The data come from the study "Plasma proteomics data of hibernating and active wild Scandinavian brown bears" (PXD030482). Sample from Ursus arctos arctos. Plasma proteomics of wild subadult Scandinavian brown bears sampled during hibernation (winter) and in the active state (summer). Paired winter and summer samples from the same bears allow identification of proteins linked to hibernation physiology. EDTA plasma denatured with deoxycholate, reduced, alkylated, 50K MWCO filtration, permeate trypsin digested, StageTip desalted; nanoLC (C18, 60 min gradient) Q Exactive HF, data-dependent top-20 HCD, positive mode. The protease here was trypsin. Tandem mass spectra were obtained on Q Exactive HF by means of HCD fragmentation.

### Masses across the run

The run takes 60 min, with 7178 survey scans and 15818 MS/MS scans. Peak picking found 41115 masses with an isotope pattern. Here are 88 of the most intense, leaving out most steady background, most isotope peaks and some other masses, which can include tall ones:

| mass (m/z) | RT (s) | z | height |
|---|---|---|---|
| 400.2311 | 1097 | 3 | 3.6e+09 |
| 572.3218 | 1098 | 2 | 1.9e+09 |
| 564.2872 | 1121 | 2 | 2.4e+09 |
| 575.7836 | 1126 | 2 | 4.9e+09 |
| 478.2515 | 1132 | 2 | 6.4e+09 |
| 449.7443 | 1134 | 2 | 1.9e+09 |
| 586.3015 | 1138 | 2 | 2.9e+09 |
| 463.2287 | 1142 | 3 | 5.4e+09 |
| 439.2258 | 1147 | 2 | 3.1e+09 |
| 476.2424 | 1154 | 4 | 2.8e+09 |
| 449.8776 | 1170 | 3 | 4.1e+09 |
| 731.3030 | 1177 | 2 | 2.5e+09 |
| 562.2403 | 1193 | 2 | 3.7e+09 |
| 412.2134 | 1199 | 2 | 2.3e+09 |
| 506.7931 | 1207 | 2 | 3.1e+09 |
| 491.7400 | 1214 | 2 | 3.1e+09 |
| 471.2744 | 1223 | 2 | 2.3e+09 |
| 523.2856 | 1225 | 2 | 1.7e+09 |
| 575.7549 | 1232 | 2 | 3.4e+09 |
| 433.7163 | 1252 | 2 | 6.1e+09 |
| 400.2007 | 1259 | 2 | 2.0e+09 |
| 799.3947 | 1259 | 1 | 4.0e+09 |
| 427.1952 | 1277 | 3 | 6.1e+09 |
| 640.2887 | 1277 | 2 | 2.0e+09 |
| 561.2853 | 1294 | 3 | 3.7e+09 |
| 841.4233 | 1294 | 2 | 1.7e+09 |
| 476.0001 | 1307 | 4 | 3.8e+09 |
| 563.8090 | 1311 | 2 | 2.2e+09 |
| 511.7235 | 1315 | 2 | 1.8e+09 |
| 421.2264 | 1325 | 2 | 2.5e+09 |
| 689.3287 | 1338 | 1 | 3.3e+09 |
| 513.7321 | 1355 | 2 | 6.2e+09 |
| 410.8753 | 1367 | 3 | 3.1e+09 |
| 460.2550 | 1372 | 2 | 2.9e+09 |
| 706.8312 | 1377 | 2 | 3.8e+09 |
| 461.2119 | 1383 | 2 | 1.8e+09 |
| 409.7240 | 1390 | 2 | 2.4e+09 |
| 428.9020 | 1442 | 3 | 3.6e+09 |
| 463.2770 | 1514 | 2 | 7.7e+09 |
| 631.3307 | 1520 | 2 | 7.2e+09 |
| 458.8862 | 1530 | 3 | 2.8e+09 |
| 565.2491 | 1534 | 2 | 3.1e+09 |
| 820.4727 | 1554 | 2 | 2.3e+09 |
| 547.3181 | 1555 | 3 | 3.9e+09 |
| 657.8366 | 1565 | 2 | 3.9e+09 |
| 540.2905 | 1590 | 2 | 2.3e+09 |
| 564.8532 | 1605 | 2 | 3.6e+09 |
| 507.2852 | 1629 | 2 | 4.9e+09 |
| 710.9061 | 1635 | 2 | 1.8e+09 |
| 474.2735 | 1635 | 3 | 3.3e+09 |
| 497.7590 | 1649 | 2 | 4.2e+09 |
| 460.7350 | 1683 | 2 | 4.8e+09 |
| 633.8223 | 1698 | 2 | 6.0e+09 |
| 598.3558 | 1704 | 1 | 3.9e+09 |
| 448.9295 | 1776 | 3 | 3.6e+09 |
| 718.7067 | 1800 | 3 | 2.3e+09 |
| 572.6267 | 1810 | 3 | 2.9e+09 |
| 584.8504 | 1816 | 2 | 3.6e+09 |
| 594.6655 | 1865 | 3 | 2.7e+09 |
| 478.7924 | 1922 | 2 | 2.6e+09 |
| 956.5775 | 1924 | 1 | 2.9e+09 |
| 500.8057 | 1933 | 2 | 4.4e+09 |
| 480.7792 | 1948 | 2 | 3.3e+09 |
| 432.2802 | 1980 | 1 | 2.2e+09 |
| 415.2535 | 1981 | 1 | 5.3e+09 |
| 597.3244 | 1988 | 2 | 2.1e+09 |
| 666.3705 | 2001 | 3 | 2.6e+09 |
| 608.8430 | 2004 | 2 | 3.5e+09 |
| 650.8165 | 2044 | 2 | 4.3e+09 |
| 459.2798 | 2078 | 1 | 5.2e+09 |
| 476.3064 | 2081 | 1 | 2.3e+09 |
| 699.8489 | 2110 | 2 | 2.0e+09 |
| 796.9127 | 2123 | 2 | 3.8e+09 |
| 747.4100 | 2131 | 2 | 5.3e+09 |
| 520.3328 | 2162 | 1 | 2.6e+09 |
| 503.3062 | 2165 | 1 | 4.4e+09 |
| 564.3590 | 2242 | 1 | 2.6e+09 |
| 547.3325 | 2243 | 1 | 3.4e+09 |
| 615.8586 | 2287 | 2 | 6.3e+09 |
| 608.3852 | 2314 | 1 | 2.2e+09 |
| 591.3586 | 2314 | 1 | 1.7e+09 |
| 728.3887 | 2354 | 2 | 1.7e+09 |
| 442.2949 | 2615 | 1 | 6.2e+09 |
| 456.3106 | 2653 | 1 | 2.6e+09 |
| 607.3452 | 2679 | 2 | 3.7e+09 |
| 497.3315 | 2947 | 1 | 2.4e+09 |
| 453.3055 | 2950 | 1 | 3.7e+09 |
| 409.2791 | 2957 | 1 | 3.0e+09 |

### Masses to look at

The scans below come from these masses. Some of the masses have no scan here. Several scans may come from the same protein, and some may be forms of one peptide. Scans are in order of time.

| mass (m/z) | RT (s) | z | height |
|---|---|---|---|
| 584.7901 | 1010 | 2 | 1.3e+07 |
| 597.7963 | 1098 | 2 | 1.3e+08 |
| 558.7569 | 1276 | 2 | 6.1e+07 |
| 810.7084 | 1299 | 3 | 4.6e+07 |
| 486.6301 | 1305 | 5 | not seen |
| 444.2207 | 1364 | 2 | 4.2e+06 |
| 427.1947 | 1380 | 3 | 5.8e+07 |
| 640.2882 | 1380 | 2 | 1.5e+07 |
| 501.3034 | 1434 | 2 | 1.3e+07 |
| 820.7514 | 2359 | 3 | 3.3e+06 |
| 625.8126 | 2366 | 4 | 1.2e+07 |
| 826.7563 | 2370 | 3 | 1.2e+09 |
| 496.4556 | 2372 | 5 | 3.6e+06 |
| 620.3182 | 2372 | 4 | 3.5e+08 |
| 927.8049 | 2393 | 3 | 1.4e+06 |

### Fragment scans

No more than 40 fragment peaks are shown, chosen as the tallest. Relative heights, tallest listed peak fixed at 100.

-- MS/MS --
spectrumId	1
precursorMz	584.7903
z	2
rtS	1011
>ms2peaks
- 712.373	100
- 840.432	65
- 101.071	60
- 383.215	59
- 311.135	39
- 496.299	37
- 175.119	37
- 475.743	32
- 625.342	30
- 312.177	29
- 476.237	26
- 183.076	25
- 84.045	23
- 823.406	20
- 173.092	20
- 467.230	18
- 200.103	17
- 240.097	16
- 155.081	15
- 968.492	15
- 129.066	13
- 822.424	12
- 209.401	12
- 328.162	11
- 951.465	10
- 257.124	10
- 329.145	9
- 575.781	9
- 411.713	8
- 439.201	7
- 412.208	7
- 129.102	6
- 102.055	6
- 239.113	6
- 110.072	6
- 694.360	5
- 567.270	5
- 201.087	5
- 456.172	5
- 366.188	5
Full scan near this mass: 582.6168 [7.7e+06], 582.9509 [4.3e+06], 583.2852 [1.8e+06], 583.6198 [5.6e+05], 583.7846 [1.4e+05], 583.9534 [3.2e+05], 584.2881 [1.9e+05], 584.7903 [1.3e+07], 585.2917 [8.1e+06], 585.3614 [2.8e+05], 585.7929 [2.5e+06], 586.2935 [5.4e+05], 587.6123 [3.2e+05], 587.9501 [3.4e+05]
Peak labels:
175.119 y1
312.177 y2
383.215 y3
496.299 y4
625.342 y5
712.373 y6
840.432 y7
968.492 y8
201.087 b2
329.145 b3
366.188 y3-NH3
694.360 y6-H2O
822.424 y7-H2O
823.406 y7-NH3
411.713 y7-H2O(2+)
412.208 y7-NH3(2+)
951.465 y8-NH3
475.743 y8-H2O(2+)
476.237 y8-NH3(2+)
183.076 b2-H2O
311.135 b3-H2O
102.055 a1
173.092 a2
575.781 precursor-H2O(2+)
200.103 AQ internal
257.124 QQ internal
328.162 AQQ internal
84.045 E-H2O immonium
101.071 Q immonium
110.072 H immonium
Call: EAQQSEIAHR, 0.99

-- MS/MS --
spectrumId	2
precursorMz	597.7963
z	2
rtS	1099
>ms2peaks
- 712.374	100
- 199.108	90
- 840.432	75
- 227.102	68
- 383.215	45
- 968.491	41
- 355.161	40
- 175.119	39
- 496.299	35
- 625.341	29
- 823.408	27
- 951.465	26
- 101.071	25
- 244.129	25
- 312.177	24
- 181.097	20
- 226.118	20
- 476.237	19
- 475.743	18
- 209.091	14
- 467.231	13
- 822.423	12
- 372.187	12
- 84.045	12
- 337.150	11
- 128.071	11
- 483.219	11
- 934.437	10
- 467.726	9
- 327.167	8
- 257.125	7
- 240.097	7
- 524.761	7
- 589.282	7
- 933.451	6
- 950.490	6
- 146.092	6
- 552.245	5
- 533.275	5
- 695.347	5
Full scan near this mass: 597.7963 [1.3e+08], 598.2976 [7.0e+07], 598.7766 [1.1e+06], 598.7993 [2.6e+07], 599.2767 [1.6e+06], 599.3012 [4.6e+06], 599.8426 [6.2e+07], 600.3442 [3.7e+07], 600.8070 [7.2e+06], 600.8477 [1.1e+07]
Against scan 1, the neutral mass is about 26.01 Da heavier. The peaks in common include scan 1's y1, y2, y3, y4, y5, y6, y7 and y8. Shifted by that mass: scan 1's b2 to 227.102, b3 to 355.161.
Peak labels:
175.119 y1
312.177 y2
383.215 y3
496.299 y4
625.341 y5
712.374 y6
840.432 y7
968.491 y8
227.102 b2
355.161 b3
483.219 b4
695.347 y6-NH3
822.423 y7-H2O
823.408 y7-NH3
951.465 y8-NH3
475.743 y8-H2O(2+)
476.237 y8-NH3(2+)
209.091 b2-H2O
337.150 b3-H2O
552.245 b5-H2O
128.071 a1
199.108 a2
327.167 a3
589.282 precursor-NH3(2+)
257.125 QQ internal
84.045 E-H2O immonium
101.071 Q immonium
Call: [+26.0157]-EAQQSEIAHR, 0.75

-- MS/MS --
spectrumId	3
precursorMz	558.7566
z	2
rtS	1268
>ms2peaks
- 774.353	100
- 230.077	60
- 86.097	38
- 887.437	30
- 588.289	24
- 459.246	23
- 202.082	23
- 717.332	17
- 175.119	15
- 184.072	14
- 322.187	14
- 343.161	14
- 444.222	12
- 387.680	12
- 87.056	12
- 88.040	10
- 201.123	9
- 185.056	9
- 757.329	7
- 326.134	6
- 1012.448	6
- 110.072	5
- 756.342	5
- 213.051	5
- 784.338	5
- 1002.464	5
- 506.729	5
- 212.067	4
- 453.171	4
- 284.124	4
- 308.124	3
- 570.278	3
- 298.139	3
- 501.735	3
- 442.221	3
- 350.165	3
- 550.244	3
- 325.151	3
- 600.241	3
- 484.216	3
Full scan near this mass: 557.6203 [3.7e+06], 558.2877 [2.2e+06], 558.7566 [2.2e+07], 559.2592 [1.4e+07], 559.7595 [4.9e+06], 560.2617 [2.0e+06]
Peak labels:
175.119 y1
322.187 y2
459.246 y3
588.289 y4
717.332 y5
774.353 y6
387.680 y6(2+)
887.437 y7
444.222 y7(2+)
1002.464 y8
501.735 y8(2+)
230.077 b2
343.161 b3
442.221 y3-NH3
570.278 y4-H2O
350.165 y5-H2O(2+)
756.342 y6-H2O
757.329 y6-NH3
212.067 b2-H2O
213.051 b2-NH3
325.151 b3-H2O
326.134 b3-NH3
87.056 a1
202.082 a2
550.244 precursor-NH3(2+)
453.171 GEEH internal
86.097 L/I immonium
88.040 D immonium
110.072 H immonium
Call: NDLGEEHFR, 0.99

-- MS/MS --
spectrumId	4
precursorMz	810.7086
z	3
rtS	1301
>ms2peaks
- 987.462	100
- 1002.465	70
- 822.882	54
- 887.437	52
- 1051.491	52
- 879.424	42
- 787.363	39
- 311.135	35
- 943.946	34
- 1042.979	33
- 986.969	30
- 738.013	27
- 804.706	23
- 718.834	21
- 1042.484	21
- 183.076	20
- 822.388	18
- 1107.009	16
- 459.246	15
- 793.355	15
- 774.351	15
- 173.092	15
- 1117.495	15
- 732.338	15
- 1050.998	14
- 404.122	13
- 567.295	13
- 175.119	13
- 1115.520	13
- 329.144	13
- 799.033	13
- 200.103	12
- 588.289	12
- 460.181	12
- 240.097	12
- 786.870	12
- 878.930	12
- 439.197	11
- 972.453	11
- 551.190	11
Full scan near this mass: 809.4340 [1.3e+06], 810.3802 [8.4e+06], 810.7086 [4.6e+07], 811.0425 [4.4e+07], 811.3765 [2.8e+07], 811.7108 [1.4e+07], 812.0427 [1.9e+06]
Relative to scan 3, this peptide measures about 1313.61 Da heavier. Shared peaks include that scan's y1, y3, y4, y6, y7 and y8.
Peak labels:
175.119 y1
459.246 y3
588.289 y4
774.351 y6
887.437 y7
1002.465 y8
1117.495 y9
718.834 y11(2+)
787.363 y12(2+)
822.882 y13(2+)
879.424 y14(2+)
943.946 y15(2+)
987.462 y16(2+)
1051.491 y17(2+)
1115.520 y18(2+)
329.144 b3
1042.484 y17-H2O(2+)
1042.979 y17-NH3(2+)
1107.009 y18-NH3(2+)
183.076 b2-H2O
311.135 b3-H2O
439.197 b4-H2O
173.092 a2
804.706 precursor-H2O(3+)
200.103 AQ internal
Call: EAQQSEIAHRYN[+0.9840]DLGEEHFR, 0.98

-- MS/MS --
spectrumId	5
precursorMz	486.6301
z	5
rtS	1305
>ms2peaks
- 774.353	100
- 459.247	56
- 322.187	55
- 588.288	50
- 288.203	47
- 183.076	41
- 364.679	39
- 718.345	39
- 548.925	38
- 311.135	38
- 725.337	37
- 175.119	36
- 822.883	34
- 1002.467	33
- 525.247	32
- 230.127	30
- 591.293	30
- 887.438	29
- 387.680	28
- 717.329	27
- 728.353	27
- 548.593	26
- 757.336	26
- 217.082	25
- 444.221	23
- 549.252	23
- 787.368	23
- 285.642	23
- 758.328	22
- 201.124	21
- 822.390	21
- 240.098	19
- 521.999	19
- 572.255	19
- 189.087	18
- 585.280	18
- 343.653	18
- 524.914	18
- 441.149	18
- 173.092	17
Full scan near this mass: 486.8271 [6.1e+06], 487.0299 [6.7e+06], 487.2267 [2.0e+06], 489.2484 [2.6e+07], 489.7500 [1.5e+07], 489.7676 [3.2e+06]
Relative to scan 4, this peptide measures about 0.99 Da lighter. Shared peaks include that scan's y1, y3, y4, y6, y7 and y8. Shifted by that mass, divided by the ion's charge: scan 4's y11(2+) to 718.345, y13(2+) to 822.390.
Peak labels:
175.119 y1
322.187 y2
459.247 y3
230.127 y3(2+)
588.288 y4
717.329 y5
774.353 y6
387.680 y6(2+)
887.438 y7
444.221 y7(2+)
1002.467 y8
718.345 y11(2+)
524.914 y12(3+)
822.390 y13(2+)
548.593 y13(3+)
285.642 y4-H2O(2+)
183.076 b2-H2O
311.135 b3-H2O
173.092 a2
189.087 SE-CO internal
217.082 SE internal
525.247 y12(3+) M+1
548.925 y13(3+) M+1
Call: EAQQSEIAHRYNDLGEEHFR, 0.99

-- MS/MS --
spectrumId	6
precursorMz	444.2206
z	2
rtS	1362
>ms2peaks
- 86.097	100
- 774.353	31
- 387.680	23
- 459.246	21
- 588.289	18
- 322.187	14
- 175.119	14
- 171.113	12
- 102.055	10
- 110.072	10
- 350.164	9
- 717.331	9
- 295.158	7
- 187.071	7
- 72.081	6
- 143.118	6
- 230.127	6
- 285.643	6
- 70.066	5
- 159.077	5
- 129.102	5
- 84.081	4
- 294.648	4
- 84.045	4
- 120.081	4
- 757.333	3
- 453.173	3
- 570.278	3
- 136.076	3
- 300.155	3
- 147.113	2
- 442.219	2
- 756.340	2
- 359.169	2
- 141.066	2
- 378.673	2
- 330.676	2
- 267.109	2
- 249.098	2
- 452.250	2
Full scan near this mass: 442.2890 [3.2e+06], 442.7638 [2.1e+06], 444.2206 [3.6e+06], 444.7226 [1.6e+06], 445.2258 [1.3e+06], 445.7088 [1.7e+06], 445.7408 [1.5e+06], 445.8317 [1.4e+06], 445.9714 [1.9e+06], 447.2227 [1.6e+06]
Relative to scan 3, the neutral mass is about 229.07 Da lighter. The peaks in common include that scan's y1, y2, y3, y4, y5, y6 and y6(2+).
Peak labels:
175.119 y1
322.187 y2
459.246 y3
588.289 y4
294.648 y4(2+)
717.331 y5
359.169 y5(2+)
774.353 y6
387.680 y6(2+)
171.113 b2
300.155 b3
442.219 y3-NH3
570.278 y4-H2O
285.643 y4-H2O(2+)
350.164 y5-H2O(2+)
756.340 y6-H2O
757.333 y6-NH3
378.673 y6-H2O(2+)
143.118 a2
159.077 GE-CO internal
187.071 GE internal
249.098 EH-H2O internal
267.109 EH internal
453.173 GEEH internal
84.045 E-H2O immonium
86.097 L/I immonium
102.055 E immonium
110.072 H immonium
120.081 F immonium
Call: LGEEHFR, 0.99

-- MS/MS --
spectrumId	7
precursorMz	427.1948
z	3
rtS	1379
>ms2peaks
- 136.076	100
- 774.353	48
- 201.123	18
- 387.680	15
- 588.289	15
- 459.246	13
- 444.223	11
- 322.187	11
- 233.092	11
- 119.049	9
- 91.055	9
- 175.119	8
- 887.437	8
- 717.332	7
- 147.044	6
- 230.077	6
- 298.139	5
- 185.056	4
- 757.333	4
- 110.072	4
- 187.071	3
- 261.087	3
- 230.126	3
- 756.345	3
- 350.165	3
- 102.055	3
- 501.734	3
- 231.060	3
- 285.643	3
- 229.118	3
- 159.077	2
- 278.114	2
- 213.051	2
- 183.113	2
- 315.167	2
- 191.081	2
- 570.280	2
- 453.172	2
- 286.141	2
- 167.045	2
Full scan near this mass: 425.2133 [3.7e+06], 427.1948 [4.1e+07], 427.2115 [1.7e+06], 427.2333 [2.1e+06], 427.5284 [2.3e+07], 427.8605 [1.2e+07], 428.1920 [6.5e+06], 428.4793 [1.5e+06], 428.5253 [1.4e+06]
Relative to scan 3, the neutral mass is about 163.06 Da heavier. Shared peaks include that scan's y3, y4, y5, y6, y6(2+), y7, y7(2+) and y8(2+).
Peak labels:
175.119 y1
322.187 y2
459.246 y3
230.126 y3(2+)
588.289 y4
717.332 y5
774.353 y6
387.680 y6(2+)
887.437 y7
444.223 y7(2+)
501.734 y8(2+)
278.114 b2
570.280 y4-H2O
285.643 y4-H2O(2+)
350.165 y5-H2O(2+)
756.345 y6-H2O
757.333 y6-NH3
261.087 b2-NH3
159.077 GE-CO internal
187.071 GE internal
201.123 DL-CO internal
229.118 DL internal
230.077 ND internal
286.141 DLG internal
453.172 GEEH internal
102.055 E immonium
110.072 H immonium
136.076 Y immonium
Call: YNDLGEEHFR, 0.99

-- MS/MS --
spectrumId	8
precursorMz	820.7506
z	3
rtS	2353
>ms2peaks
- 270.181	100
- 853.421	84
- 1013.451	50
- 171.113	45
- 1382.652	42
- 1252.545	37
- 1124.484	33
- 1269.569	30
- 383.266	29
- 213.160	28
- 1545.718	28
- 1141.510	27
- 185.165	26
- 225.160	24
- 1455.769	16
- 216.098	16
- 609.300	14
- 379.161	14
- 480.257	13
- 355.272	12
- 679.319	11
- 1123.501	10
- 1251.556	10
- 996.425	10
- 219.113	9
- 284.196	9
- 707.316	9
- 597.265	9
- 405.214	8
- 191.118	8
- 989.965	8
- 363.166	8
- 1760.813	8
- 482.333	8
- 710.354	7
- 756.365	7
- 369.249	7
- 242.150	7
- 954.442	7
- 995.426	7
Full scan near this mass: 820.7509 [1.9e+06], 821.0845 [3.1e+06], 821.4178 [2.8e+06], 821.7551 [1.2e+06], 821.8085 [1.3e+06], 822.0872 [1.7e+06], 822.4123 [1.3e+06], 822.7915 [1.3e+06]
Peak labels:
480.257 y4
609.300 y5
756.365 y6
853.421 y7
1013.451 y8
1141.510 y9
1269.569 y10
1382.652 y11
1545.718 y12
1760.813 y14
954.442 y15(2+)
989.965 y16(2+)
171.113 b2
270.181 b3
383.266 b4
482.333 b5
996.425 y8-NH3
1123.501 y9-H2O
1124.484 y9-NH3
1251.556 y10-H2O
1252.545 y10-NH3
355.272 a4
185.165 LV-CO internal
191.118 AF-CO internal
213.160 LV internal
216.098 SQ internal
219.113 AF internal
242.150 LQ internal
284.196 LVA internal
363.166 FSQ internal
379.161 SQY internal
405.214 QYL internal
707.316 PFED[-18.0106]HV internal
Call: GLVLVAFSQYLQQC[+57.0215]PFED[-18.0106]HVK, 0.85

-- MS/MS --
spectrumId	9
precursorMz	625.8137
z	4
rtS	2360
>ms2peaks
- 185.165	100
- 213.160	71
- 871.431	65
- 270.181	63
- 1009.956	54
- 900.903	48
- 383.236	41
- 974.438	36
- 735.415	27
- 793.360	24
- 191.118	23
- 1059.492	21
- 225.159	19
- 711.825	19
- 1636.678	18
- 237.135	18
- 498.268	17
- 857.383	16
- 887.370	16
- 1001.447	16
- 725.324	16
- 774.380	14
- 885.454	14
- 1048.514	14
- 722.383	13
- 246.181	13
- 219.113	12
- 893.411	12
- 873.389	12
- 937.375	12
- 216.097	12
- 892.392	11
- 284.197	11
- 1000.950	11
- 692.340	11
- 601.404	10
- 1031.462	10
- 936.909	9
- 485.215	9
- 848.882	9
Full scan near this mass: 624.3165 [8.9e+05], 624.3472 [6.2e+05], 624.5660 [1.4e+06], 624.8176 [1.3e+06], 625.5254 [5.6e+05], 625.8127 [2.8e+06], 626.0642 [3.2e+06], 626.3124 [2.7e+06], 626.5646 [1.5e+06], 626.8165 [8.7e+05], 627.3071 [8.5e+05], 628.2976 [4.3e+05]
Peak labels: -
Call: not identified

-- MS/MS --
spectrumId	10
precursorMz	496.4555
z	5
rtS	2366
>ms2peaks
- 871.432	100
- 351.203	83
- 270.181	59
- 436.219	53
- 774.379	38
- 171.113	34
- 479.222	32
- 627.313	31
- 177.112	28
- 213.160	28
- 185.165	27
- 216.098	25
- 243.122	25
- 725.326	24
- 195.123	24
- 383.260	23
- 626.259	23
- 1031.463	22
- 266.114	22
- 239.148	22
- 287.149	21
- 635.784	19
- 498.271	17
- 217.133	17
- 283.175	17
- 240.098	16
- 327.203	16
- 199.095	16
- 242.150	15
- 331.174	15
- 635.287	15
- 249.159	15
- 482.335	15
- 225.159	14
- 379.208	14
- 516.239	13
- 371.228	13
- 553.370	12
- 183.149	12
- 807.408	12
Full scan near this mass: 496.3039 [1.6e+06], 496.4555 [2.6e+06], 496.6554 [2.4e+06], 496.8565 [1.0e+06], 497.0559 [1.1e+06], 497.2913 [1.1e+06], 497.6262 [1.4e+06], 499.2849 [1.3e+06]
Relative to scan 8, this peptide measures about 18.01 Da heavier. Recurring here: that scan's b2, b3, b4 and b5. Moved by the same mass: scan 8's y4 to 498.271, y5 to 627.313, y6 to 774.379, y7 to 871.432, y8 to 1031.463.
Peak labels:
498.271 y4
627.313 y5
774.379 y6
871.432 y7
436.219 y7(2+)
1031.463 y8
516.239 y8(2+)
171.113 b2
270.181 b3
383.260 b4
482.335 b5
553.370 b6
635.287 y10-H2O(2+)
635.784 y10-NH3(2+)
185.165 LV-CO internal
213.160 LV internal
216.098 SQ internal
242.150 LQ internal
626.259 PFEDH internal
725.326 PFEDHV internal
Call: GLVLVAFSQYLQQC[+57.0215]PFEDHVK, 0.99

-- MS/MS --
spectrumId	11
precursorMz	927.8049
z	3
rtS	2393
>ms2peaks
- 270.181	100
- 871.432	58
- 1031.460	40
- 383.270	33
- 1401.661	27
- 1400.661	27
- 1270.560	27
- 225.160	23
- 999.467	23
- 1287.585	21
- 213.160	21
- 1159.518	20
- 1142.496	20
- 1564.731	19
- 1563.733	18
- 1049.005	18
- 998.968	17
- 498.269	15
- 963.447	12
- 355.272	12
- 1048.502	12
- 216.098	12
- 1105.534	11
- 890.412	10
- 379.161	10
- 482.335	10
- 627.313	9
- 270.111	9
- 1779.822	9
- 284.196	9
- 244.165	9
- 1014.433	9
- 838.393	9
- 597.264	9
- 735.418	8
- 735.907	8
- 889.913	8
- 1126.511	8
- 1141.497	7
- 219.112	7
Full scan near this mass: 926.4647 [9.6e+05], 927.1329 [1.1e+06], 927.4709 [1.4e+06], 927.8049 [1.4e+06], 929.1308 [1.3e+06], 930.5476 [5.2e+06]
Against scan 10, the neutral mass is about 303.15 Da heavier. The peaks in common include scan 10's y4, y5, y7 and y8.
Peak labels:
498.269 y4
627.313 y5
871.432 y7
1031.460 y8
1159.518 y9
1287.585 y10
1400.661 y11
1563.733 y12
889.913 y14(2+)
963.447 y15(2+)
998.968 y16(2+)
1048.502 y17(2+)
1014.433 y8-NH3
1141.497 y9-H2O
1142.496 y9-NH3
1270.560 y10-NH3
213.160 LV internal
216.098 SQ internal
219.112 AF internal
270.181 GLV internal
284.196 LVA internal
379.161 SQY internal
890.412 y14(2+) M+1
999.467 y16(2+) M+1
1049.005 y17(2+) M+1
1401.661 y11 M+1
1564.731 y12 M+1
Call: FRGLVLVAFSQYLQQC[+57.0215]PFEDHVK, 0.90

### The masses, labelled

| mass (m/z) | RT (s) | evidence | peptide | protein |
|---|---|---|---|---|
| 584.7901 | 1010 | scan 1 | EAQQSEIAHR | ALB |
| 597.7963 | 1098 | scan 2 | [+26.0157]-EAQQSEIAHR (uncertain) | ALB, if the peptide is right |
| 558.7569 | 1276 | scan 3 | NDLGEEHFR | ALB |
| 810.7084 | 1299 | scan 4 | EAQQSEIAHRYN[+0.9840]DLGEEHFR | ALB |
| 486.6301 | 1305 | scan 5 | EAQQSEIAHRYNDLGEEHFR | ALB |
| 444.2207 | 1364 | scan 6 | LGEEHFR | ALB |
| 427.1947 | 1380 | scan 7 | YNDLGEEHFR | ALB |
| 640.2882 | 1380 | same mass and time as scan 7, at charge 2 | YNDLGEEHFR | ALB |
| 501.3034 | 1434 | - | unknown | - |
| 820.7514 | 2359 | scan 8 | GLVLVAFSQYLQQC[+57.0215]PFED[-18.0106]HVK | ALB |
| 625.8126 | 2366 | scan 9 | unknown | - |
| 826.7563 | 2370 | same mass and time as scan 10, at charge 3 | GLVLVAFSQYLQQC[+57.0215]PFEDHVK | ALB |
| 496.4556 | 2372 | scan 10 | GLVLVAFSQYLQQC[+57.0215]PFEDHVK | ALB |
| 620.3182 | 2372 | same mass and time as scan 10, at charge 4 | GLVLVAFSQYLQQC[+57.0215]PFEDHVK | ALB |
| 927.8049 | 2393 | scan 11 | FRGLVLVAFSQYLQQC[+57.0215]PFEDHVK | ALB |

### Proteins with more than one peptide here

- Scans 1, 3, 4, 5, 6, 7, 8, 10 and 11: 7 peptides of Albumin (ALB, A0A384C9B0, Ursus maritimus). These scans cover residues 25-65 of its 608 residues. Scan 2 may belong here too.